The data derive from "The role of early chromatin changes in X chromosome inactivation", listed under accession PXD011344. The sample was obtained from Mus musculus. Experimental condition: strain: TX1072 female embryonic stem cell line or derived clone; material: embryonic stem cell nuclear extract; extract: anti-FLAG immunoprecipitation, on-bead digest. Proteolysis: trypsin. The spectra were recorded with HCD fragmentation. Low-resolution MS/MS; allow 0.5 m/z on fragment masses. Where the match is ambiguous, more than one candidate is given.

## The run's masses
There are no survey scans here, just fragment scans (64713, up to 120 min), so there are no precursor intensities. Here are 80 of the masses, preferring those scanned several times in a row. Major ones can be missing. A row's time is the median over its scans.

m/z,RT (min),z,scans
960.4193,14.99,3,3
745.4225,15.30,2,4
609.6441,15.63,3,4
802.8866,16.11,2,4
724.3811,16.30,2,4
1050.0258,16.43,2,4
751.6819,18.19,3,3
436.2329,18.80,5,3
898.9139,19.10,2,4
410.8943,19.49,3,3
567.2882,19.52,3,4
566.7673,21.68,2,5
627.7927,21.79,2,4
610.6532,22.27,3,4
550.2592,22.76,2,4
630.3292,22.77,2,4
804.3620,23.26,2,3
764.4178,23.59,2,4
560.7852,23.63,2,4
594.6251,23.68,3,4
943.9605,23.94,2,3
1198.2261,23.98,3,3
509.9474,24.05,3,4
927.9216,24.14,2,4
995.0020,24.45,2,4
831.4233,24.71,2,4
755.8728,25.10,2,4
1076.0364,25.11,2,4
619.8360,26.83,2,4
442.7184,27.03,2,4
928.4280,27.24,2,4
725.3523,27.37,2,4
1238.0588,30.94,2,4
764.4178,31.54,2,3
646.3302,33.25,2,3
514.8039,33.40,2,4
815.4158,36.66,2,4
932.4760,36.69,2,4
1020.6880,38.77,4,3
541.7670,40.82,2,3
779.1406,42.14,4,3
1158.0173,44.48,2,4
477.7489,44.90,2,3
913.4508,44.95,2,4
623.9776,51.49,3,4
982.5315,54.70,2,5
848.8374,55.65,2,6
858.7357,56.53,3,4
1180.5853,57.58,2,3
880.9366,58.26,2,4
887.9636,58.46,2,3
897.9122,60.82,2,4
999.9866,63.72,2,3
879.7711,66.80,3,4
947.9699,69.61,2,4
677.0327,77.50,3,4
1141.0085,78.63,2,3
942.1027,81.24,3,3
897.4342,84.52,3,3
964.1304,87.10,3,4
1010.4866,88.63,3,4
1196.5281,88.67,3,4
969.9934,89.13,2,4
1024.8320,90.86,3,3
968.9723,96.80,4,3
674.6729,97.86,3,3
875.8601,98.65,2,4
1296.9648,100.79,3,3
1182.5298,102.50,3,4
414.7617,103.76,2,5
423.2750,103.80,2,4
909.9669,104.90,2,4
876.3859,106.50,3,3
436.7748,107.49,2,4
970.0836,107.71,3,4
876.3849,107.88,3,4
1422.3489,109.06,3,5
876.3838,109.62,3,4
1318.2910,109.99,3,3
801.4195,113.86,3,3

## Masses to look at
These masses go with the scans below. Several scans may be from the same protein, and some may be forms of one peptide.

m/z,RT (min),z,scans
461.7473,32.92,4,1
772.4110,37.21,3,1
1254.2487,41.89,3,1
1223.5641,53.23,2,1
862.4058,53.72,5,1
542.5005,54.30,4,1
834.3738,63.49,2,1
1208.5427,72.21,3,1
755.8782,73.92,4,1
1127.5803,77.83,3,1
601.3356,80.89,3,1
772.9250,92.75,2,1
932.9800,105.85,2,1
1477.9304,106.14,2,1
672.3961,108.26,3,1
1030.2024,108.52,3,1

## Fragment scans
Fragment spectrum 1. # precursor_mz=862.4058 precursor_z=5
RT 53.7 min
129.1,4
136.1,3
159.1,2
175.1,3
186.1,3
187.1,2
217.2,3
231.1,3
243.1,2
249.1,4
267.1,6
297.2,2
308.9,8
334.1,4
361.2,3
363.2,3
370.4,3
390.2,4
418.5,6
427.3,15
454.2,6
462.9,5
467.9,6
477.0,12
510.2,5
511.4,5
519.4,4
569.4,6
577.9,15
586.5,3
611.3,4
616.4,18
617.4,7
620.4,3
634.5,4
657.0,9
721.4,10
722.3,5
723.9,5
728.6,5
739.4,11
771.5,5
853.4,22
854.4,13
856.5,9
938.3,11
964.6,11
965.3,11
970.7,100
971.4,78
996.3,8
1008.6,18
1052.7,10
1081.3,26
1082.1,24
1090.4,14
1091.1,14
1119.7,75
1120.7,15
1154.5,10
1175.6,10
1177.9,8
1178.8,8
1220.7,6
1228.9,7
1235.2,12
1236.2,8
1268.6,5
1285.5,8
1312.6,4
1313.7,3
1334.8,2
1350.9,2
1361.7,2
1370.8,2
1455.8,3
Peptide matches:
  EHGGETQNVSDMIPLDKTHSYSPLETQHGAGVFQPESAGR as its M+1 isotope, 65%
  EHGGETQNVSDMIPLDKTHSYSPLETQ(deam)HGAGVFQPESAGR, 15%
Peaks accounted for (first sequence):
y27³⁺	970.7
y31³⁺	1119.7
b8	853.4
y6	616.4
b11²⁺	577.9
b8²⁺	427.3
y30³⁺	1090.4
b8 isotope	854.4
b9²⁺	477.0
y26³⁺	938.3
b7	739.4
b7-H2O	721.4
y12	1175.6
b11	1154.5
y13²⁺	657.0
y22²⁺	1177.9
b12	1285.5
y6²⁺	308.9
y23²⁺	1228.9
y6 isotope	617.4
b2	267.1
y15²⁺	771.5
b12-NH3	1268.6
b5	510.2
b2-H2O	249.1
y13	1312.6
b6	611.3
y4	390.2
y5	519.4
b7²⁺	370.4
y1	175.1
b4-H2O	363.2
y13 isotope	1313.7
imm. Y	136.1

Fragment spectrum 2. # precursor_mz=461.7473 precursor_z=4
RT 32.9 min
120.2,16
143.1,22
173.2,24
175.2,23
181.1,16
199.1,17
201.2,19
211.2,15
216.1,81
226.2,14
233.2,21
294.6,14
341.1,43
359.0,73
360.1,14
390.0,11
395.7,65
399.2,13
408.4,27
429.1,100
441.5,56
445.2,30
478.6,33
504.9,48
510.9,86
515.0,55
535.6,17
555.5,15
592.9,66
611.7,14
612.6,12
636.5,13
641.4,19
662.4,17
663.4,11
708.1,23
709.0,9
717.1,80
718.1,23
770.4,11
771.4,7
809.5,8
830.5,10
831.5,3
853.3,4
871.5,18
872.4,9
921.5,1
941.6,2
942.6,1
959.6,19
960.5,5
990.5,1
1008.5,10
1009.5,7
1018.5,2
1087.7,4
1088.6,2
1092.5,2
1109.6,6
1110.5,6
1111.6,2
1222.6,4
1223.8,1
Peptide matches:
  SQVPPLLTHTEELSHR, 99%
Peaks accounted for:
y13³⁺	510.9
b2	216.1
y12²⁺	717.1
y8²⁺	504.9
y12³⁺ or b9-H2O²⁺	478.6
y10³⁺	408.4
y12-H2O²⁺	708.1
y1	175.2
y5	641.4
y7	871.5
b2-NH3	199.1
y9²⁺	555.5
y10²⁺	611.7
y3	399.2
y6	770.4
y8	1008.5
y7 isotope	872.4
y8 isotope	1009.5
y9	1109.6
y7-H2O	853.3
y10	1222.6
y10 isotope	1223.8

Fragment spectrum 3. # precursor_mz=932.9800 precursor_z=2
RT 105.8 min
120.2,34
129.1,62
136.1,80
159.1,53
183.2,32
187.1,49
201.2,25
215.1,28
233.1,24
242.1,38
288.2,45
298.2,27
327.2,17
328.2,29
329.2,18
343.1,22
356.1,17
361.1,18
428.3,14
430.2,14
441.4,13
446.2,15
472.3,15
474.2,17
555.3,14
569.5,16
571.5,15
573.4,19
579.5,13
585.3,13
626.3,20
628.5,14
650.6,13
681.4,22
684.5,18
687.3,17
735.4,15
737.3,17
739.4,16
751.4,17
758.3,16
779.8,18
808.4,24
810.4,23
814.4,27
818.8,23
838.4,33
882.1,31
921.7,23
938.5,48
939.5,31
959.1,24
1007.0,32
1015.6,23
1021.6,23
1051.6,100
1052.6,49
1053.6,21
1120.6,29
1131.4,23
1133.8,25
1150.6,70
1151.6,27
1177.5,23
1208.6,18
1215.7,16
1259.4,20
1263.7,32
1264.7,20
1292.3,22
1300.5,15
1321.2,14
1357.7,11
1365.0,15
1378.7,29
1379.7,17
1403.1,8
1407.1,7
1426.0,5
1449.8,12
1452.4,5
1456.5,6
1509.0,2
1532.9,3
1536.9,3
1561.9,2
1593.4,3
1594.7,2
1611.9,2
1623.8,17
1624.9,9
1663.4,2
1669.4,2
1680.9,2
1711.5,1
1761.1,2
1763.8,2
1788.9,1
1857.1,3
Peptide matches:
  IQSSADLVIQEFMDLR, 99%
Peaks accounted for:
y8	1051.6
y9	1150.6
y8 isotope	1052.6
y7	938.5
y2	288.2
b2	242.1
imm. F	120.2
y10	1263.7
y7 isotope	939.5
y11	1378.7
y9 isotope	1151.6
b8	814.4
y6	810.4
y5	681.4
y10 isotope	1264.7
b3	329.2
y14	1623.8
a7	687.3
y11 isotope	1379.7
b6-NH3	585.3
y12	1449.8
y14 isotope	1624.9
y13	1536.9

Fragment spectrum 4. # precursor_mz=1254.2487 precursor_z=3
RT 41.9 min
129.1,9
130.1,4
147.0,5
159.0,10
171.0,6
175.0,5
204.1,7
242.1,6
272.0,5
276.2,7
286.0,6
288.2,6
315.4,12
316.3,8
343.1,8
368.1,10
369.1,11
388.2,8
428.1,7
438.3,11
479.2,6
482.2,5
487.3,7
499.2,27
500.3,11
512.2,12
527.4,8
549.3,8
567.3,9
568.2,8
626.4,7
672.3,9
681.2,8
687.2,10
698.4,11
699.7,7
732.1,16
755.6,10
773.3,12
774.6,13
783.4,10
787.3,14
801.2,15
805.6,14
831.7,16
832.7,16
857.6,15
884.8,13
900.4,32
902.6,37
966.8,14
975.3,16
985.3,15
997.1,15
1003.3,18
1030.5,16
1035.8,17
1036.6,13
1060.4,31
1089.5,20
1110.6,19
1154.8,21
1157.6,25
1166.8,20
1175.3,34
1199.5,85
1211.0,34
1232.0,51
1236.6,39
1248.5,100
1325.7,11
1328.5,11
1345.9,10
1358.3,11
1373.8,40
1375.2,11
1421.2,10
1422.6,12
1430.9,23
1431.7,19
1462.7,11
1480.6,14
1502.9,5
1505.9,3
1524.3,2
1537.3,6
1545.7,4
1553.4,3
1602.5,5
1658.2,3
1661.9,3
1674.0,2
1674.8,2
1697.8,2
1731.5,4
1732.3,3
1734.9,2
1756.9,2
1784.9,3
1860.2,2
Peptide matches:
  LGAGEEDEVNGNLLETDAEGHSEATKGNLNQQYEK as its M+1 isotope, 75%
  LGAGEEDEVN(deam)GNLLETDAEGHSEATKGNLNQQYEK, 15%
Peaks accounted for (first sequence):
y22²⁺	1232.0
y25²⁺	1373.8
y16²⁺	902.6
y21²⁺	1175.3
b24-H2O²⁺ or b24-NH3²⁺	1211.0
b9	900.4
y19²⁺	1060.4
a12	1157.6
y26²⁺	1430.9
y31³⁺	1154.8
y20²⁺ or b22-H2O²⁺	1110.6
y28³⁺	1030.5
b8	801.2
y14²⁺	805.6
y27²⁺	1480.6
y17²⁺	966.8
a8	773.3
b8-H2O	783.4
y4	567.3
y1-H2O	129.1
b7	672.3
y4-H2O	549.3
b5	428.1
y2	276.2
b3	242.1
b2	171.0
y29²⁺	1602.5
y1	147.0
y31²⁺	1731.5
b30-H2O²⁺	1524.3
b17	1756.9

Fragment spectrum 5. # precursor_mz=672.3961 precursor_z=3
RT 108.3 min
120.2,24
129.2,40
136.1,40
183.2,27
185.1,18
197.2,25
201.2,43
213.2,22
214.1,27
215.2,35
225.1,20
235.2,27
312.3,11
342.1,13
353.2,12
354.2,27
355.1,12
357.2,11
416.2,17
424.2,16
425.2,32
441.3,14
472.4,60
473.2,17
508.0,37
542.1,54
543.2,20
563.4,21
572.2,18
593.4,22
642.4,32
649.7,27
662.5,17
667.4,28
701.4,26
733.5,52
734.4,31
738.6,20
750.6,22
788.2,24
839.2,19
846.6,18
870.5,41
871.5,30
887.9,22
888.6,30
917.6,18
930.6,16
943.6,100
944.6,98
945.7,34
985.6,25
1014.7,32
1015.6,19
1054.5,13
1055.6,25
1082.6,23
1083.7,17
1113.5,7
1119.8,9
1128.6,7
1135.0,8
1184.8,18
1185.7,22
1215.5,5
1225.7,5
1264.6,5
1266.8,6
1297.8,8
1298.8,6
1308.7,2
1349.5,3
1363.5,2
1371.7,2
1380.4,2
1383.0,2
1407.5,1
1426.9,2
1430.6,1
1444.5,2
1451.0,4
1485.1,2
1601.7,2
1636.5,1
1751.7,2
Peptide matches:
  QLEAFELGLAPIAVFLRK, 99%
Peaks accounted for:
y8	943.6
y8²⁺	472.4
y6	733.5
b8-H2O	870.5
y1-H2O	129.2
y9²⁺	508.0
b4-NH3	425.2
y9	1014.7
y6 isotope	734.4
b8	888.6
a2	214.1
y12²⁺	649.7
b3-NH3	354.2
b6-NH3	701.4
imm. F	120.2
y16²⁺	887.9
y4	563.4
b2-NH3	225.1
y9 isotope	1015.6
y7	846.6
b5-NH3	572.2
y11	1184.8
y5	662.5
y3	416.2
b4-H2O or y7²⁺	424.2
b10-H2O	1054.5
b3-H2O	353.2
y12	1297.8
y12 isotope	1298.8
b12-H2O	1264.6
y13	1426.9

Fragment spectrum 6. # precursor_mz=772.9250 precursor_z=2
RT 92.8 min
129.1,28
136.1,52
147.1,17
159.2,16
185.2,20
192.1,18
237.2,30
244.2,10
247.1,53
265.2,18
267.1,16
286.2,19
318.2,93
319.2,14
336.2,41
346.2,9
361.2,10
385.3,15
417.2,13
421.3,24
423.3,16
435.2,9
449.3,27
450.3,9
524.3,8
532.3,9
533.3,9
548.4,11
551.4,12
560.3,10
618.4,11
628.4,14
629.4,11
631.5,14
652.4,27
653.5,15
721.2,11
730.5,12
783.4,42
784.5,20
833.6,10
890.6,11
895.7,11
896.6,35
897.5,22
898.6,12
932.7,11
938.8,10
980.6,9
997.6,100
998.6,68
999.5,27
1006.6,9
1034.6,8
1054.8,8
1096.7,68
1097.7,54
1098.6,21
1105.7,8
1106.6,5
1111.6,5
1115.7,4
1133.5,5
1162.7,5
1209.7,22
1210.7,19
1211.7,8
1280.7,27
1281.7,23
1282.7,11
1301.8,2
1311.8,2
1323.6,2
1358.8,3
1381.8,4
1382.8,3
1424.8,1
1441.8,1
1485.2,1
Peptide matches:
  YTALVTLMTQYIK, 99%
Peaks accounted for:
y8	997.6
b3-H2O	318.2
y8 isotope	998.6
y9	1096.7
y9 isotope	1097.7
b2-H2O	247.1
y6	783.4
b3	336.2
y7	896.6
a2	237.2
y1-H2O	129.1
b4	449.3
y5	652.4
y11	1280.7
a4	421.3
y11 isotope	1281.7
y10	1209.7
y7 isotope	897.5
y6 isotope	784.5
y10 isotope	1210.7
b2	265.2
y1	147.1
y3	423.3
y5 isotope	653.5
b6-H2O	631.5
y4	551.4
b5	548.4
b4 isotope	450.3
y8-NH3	980.6
b10-NH3	1105.7
b10-NH3 isotope	1106.6

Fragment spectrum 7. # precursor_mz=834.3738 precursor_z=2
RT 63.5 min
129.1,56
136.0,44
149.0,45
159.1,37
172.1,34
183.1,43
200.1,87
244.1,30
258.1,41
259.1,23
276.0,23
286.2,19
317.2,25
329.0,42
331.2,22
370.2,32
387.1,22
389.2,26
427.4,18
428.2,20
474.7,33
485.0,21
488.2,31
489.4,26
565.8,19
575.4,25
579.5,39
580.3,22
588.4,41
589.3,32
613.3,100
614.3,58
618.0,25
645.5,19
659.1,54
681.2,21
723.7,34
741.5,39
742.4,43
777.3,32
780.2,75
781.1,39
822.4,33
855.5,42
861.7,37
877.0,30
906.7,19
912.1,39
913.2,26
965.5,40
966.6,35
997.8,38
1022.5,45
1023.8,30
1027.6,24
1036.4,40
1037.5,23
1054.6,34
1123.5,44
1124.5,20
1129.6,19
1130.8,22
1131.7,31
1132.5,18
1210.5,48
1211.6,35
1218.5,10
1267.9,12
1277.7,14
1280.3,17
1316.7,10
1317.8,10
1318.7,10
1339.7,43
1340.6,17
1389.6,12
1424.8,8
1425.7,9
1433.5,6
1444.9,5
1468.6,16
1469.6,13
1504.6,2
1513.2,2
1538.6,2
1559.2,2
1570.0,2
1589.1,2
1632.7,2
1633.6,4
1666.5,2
Peptide matches:
  AQEESSAMMQWLEK, 99%
Peaks accounted for:
b2	200.1
y1-H2O	129.1
y10	1210.5
y9	1123.5
b2-NH3	183.1
y11	1339.7
b3	329.0
y7	965.5
y8	1036.4
imm. W	159.1
y10 isotope	1211.6
a2	172.1
y3	389.2
y4	575.4
y8 isotope	1037.5
y2	276.0
y9 isotope	1124.5
y11 isotope	1340.6
y12	1468.6
y12 isotope	1469.6
b13-NH3	1504.6

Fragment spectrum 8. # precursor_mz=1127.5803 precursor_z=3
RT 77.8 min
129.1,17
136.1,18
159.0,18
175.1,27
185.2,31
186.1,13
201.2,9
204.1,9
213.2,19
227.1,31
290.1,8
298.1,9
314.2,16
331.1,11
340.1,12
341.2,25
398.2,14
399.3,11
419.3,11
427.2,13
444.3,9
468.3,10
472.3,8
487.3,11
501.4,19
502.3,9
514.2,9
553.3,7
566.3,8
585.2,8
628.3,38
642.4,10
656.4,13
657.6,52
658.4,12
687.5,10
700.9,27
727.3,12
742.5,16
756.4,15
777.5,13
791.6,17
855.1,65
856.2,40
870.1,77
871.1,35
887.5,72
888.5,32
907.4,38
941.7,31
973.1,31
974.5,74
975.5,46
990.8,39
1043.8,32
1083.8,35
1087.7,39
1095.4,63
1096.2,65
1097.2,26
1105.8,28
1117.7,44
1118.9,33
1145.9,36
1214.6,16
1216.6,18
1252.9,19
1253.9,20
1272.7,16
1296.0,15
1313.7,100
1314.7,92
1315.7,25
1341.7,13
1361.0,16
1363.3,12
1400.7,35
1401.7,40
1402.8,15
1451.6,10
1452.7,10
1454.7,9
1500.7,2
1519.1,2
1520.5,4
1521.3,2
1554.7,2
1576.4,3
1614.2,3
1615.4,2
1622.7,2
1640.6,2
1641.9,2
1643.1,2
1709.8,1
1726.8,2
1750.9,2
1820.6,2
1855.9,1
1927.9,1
Peptide matches:
  LVQGPDSTGILKAEDLENVSPEISPSSDNIVR as its M+1 isotope, 85%
Peaks accounted for:
y12	1313.7
y12 isotope	1314.7
y9	974.5
y8	887.5
y12²⁺	657.6
y9 isotope	975.5
b19²⁺	990.8
y10	1087.7
y13	1400.7
y8 isotope	888.5
a2	185.2
y1	175.1
y13²⁺	700.9
b3	341.2
b2	213.2
y4	501.4
y11	1216.6
b25²⁺	1296.0
b4	398.2
y8²⁺	444.3
y29²⁺	1520.5
y17	1855.9

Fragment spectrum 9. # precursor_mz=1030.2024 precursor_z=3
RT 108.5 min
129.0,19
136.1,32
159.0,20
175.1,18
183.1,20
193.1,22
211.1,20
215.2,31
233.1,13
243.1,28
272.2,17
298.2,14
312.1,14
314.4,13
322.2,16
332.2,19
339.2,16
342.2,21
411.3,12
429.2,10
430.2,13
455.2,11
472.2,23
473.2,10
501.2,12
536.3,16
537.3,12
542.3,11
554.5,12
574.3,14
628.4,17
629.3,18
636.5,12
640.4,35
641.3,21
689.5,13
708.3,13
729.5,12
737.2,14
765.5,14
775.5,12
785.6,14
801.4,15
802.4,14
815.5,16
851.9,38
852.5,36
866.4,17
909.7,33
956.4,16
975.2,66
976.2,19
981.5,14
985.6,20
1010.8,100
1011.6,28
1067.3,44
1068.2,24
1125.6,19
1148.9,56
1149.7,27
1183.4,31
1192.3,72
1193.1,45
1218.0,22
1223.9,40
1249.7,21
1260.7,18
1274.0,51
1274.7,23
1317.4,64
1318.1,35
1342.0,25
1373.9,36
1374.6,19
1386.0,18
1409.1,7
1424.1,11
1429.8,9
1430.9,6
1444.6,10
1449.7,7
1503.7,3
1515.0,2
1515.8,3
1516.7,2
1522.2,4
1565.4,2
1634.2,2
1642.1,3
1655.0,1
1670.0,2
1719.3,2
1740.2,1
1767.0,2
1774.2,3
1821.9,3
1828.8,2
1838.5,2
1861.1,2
Peptide matches:
  EIVLSYSYIAMDTEFPGVVVRPIGEFR as its M+1 isotope, 99%
Peaks accounted for:
y18²⁺	1010.8
y21²⁺	1192.3
y17²⁺	975.2
y23²⁺	1317.4
y20²⁺	1148.9
y22²⁺	1274.0
y19²⁺	1067.3
y15²⁺	851.9
y24²⁺	1373.9
y16²⁺	909.7
imm. Y	136.1
a2	215.2
b2	243.1
b3	342.2
y1	175.1
y2	322.2
y14²⁺	801.4
y13²⁺	737.2
b4	455.2
b5	542.3

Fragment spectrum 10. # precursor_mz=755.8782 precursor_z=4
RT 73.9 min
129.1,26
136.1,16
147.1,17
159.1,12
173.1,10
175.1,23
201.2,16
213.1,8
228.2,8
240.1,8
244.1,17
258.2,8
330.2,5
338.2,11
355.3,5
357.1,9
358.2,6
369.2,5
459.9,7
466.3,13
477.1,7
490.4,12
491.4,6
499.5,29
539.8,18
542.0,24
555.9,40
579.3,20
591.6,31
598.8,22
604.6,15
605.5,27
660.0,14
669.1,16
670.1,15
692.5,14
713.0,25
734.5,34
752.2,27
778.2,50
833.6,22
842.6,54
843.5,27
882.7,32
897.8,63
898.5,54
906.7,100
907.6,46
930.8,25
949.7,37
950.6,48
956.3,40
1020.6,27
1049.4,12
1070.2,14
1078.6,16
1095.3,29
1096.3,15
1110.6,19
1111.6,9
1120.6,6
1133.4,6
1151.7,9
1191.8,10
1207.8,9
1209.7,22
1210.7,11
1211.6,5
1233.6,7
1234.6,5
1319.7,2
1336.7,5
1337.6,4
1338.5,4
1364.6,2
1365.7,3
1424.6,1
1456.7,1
Peptide matches:
  SSSIHKLEDLVQESMEEKEELLQYR, 99%
Peaks accounted for:
y14²⁺	906.7
y13²⁺	842.6
y12²⁺	778.2
y7	950.6
b10²⁺	555.9
y15²⁺	956.3
y23³⁺ or b24³⁺	949.7
b8	882.7
b9²⁺	499.5
b11²⁺ or b16³⁺	605.5
y1 or b2	175.1
b11	1209.7
y4	579.3
b10	1110.6
y8²⁺	539.8
b3-H2O	244.1
a2	147.1
y10²⁺	669.1
imm. Y	136.1
y8	1078.6
y5	692.5
y17²⁺	1070.2
y3	466.3
y2	338.2
b11 isotope	1210.7
b10 isotope	1111.6
b4-H2O	357.1
y9	1207.8
y10	1336.7

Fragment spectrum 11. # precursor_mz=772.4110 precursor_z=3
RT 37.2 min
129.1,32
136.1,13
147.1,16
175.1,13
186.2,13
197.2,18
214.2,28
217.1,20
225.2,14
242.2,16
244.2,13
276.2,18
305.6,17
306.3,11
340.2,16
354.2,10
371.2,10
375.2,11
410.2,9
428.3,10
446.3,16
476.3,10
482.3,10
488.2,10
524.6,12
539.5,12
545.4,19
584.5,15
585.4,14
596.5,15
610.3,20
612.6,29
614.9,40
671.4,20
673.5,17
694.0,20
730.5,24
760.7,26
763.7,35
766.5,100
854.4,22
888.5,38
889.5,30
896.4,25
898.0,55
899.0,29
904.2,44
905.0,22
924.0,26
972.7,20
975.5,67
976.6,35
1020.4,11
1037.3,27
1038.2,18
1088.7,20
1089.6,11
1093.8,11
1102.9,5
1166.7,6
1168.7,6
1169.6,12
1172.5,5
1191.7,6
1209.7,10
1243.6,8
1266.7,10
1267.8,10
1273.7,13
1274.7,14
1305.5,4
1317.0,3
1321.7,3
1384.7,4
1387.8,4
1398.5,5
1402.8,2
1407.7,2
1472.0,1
Peptide matches:
  QLEETKALQGQISSQQVAVEK as its M+1 isotope, 55%
  QLEETKALQ(deam)GQISSQQVAVEK, 10%
  QLEETKALQGQ(deam)ISSQQVAVEK, 10%
  QLEETKALQGQISSQ(deam)QVAVEK, 5%
Peaks accounted for (first sequence):
parent-H2O³⁺	766.5
y9	975.5
y8	888.5
y9 isotope	976.6
y1-H2O	129.1
a2	214.2
y19²⁺	1037.3
b8-NH3	896.4
y10	1088.7
y18²⁺	972.7
y5	545.4
y2	276.2
y6	673.5
y4	446.3
b2	242.2
y1	147.1
b2-NH3	225.2
y12	1273.7
y3	375.2
y20²⁺	1093.8
b19²⁺	1020.4
y10 isotope	1089.6
y4-H2O	428.3
b3	371.2
b3-NH3	354.2
b4-H2O	482.3
y13-NH3	1384.7
b12-H2O	1321.7

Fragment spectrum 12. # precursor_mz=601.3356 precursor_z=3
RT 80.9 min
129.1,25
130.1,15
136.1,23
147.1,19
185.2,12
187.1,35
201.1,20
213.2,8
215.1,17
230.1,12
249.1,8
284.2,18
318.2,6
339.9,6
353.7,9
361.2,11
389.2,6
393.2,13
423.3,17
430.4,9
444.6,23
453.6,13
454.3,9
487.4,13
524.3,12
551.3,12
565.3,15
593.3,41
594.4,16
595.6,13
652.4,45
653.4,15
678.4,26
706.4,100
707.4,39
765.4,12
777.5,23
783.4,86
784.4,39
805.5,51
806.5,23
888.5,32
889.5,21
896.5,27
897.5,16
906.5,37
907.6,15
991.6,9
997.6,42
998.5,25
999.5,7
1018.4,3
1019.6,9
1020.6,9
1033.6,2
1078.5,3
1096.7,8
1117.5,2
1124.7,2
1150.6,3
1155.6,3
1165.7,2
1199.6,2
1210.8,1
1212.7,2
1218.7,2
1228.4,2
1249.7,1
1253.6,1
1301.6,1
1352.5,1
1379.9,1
Against scan 6, this peptide measures about 257.15 Da heavier. The peaks in common include that scan's y1, y3, y4, y5, y6, y7, y8 and y9. Shifted by that mass: that scan's b3 to 593.3 (b5 here), b4 to 706.4 (b6 here), b5 to 805.5 (b7 here).
Peptide matches:
  TRYTALVTLMTQYIK, 99%
Peaks accounted for:
b6	706.4
y6	783.4
b7	805.5
y5	652.4
y8	997.6
b5	593.3
y6 isotope	784.4
b6 isotope	707.4
b8	906.5
b8-H2O	888.5
y7	896.5
y1-H2O	129.1
y8 isotope	998.5
b7 isotope	806.5
imm. Y	136.1
b8-H2O isotope	889.5
y1	147.1
y3	423.3
b5 isotope	594.4
y7 isotope	897.5
y5 isotope	653.4
a5	565.3
b8 isotope	907.6
a3	393.2
b8²⁺	453.6
y6-H2O	765.4
a2	230.1
y4	551.3
b9	1019.6
b6²⁺	353.7
y9	1096.7
b10	1150.6
y9-H2O	1078.5

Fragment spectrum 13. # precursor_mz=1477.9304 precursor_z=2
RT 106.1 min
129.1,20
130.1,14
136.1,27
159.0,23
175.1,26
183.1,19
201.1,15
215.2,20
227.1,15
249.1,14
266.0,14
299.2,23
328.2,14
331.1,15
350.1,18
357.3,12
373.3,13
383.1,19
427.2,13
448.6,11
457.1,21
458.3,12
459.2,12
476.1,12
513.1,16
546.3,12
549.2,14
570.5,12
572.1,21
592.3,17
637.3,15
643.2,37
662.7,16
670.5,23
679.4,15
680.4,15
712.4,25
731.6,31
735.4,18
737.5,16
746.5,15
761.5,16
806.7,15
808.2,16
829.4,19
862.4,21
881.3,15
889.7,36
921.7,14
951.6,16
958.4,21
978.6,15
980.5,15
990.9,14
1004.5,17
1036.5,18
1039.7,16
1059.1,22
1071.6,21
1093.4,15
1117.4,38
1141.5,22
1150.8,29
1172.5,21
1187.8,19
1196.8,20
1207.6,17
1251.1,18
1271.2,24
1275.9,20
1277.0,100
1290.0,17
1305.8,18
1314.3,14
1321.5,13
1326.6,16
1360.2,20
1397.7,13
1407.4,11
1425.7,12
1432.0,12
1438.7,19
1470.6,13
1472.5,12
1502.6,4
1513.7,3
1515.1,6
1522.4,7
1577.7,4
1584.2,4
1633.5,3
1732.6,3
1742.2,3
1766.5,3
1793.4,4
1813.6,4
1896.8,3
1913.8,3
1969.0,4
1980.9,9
Peptide matches: no confident match

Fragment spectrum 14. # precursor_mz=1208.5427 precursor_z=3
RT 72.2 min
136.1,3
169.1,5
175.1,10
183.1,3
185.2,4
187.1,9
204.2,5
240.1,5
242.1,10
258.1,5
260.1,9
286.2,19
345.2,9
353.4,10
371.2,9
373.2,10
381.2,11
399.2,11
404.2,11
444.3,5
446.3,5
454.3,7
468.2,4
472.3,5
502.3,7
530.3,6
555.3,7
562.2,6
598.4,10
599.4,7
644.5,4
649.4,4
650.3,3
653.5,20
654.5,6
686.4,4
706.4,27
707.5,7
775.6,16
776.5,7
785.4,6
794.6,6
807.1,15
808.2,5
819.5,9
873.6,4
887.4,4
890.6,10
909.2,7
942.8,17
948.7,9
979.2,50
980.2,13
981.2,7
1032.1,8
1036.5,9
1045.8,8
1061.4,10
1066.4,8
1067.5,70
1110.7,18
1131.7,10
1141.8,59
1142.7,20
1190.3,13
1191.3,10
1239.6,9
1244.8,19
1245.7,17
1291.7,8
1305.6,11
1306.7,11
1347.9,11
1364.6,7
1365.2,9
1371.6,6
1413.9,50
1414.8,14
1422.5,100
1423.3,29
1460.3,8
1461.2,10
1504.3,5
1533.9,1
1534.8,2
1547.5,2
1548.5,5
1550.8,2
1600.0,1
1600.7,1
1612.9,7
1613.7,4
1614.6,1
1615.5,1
Peptide matches:
  EGVLMSSPEEGGEEERDLEPFPN(deam)GSATESLNMGK, 55%
  EGVLMSSPEEGGEEERDLEPFPNGSATESLNMGK as its M+1 isotope, 10%
Peaks accounted for (first sequence):
b3	286.2
b4-H2O	381.2
b4	399.2
y13	1306.7
y25²⁺	1347.9
a4	371.2
b2	187.1
a5	502.3
b5	530.3
y5	562.2
y2	204.2
a3	258.1
y28²⁺	1504.3
b2-H2O	169.1
b7-H2O	686.4
y6	649.4
y15	1550.8

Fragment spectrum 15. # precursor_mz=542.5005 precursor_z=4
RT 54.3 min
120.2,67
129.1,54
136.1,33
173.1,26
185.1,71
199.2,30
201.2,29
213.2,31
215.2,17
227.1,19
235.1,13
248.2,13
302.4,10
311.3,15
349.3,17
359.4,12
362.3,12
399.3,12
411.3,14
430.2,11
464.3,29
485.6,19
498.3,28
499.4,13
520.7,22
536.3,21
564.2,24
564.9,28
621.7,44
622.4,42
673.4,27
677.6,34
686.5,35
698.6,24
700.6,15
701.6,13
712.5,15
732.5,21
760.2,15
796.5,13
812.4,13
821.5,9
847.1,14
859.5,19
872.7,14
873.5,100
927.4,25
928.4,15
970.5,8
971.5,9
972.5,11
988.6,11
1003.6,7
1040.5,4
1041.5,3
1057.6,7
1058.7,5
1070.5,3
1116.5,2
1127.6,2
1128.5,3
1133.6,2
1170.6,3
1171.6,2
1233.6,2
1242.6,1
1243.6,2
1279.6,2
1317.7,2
Peptide matches:
  MKELFFEDSIDDAKYCGR, 99%
Peaks accounted for:
imm. F	120.2
y11²⁺	621.7
y12²⁺	686.5
imm. Y	136.1
y8²⁺	464.3
y4	498.3
y8	927.4
y10²⁺ or b9²⁺	564.2
y9²⁺ or b8²⁺	520.7
y2-NH3	215.2
y6²⁺	349.3
y13²⁺	760.2
y8 isotope	928.4
y7	812.4
b6	796.5
y11	1242.6

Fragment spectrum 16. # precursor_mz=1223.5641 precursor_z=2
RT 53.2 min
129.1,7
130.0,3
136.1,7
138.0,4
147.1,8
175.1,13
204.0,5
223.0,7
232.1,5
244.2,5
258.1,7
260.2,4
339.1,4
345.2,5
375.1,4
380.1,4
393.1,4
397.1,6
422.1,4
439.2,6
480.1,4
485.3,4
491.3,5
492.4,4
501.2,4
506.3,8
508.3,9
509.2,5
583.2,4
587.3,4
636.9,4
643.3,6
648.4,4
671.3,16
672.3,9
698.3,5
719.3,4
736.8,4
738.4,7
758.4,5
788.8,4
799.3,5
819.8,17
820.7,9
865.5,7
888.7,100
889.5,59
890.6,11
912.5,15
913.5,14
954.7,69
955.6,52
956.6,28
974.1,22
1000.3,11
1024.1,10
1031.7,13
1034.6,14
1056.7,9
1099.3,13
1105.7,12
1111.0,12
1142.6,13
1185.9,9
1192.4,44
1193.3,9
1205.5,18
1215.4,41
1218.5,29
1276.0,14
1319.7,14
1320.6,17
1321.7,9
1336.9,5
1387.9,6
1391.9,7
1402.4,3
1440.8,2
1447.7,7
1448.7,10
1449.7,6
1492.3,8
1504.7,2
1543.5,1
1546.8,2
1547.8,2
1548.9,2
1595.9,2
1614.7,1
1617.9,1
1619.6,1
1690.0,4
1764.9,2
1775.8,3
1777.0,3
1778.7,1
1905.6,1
Peptide matches:
  YSEQYSAAVKDYELQTMTYR, 99%
Peaks accounted for:
y15²⁺ or b15²⁺	888.7
parent-NH3²⁺	1215.4
y5 or b5	671.3
y7	912.5
y10	1319.7
y1	175.1
b4	508.3
y11	1447.7
a2	223.0
y3	439.2
a5	643.3
b4-NH3	491.3
y6	799.3
b6	758.4
b3	380.1
y12	1546.8

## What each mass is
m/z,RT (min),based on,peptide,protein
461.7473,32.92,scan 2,SQVPPLLTHTEELSHR,Dst
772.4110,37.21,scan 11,QLEETKALQGQISSQQVAVEK as its M+1 isotope (modification uncertain),Dst
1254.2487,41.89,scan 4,LGAGEEDEVNGNLLETDAEGHSEATKGNLNQQYEK as its M+1 isotope (uncertain),Dst
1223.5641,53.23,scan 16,YSEQYSAAVKDYELQTMTYR,Dst
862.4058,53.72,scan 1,EHGGETQNVSDMIPLDKTHSYSPLETQHGAGVFQPESAGR as its M+1 isotope (uncertain),"Dst, if the peptide is right"
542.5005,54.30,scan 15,MKELFFEDSIDDAKYCGR,Cnot8
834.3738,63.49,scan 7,AQEESSAMMQWLEK,Dst
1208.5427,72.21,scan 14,EGVLMSSPEEGGEEERDLEPFPN(deam)GSATESLNMGK (uncertain),"Dst, if the peptide is right"
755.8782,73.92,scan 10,SSSIHKLEDLVQESMEEKEELLQYR,a variant or close relative of Dst
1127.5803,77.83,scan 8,LVQGPDSTGILKAEDLENVSPEISPSSDNIVR as its M+1 isotope,Dst
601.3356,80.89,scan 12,TRYTALVTLMTQYIK,Dst
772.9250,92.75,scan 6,YTALVTLMTQYIK,Dst
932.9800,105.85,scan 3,IQSSADLVIQEFMDLR,Dst
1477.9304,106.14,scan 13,no label,-
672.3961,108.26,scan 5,QLEAFELGLAPIAVFLRK,Dst
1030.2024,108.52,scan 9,EIVLSYSYIAMDTEFPGVVVRPIGEFR as its M+1 isotope,Cnot8

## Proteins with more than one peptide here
- Scans 2, 3, 4, 5, 6, 7, 8, 10, 11, 12 and 16: 11 peptides of Dystonin (Dst, Q91ZU6) or of its close relatives. Scans 1 and 14 may belong here too.
- Scans 9 and 15: 2 peptides of CCR4-NOT transcription complex subunit 8 (Cnot8, Q9D8X5). These scans cover residues 29-55 and 241-258 of its 292 residues.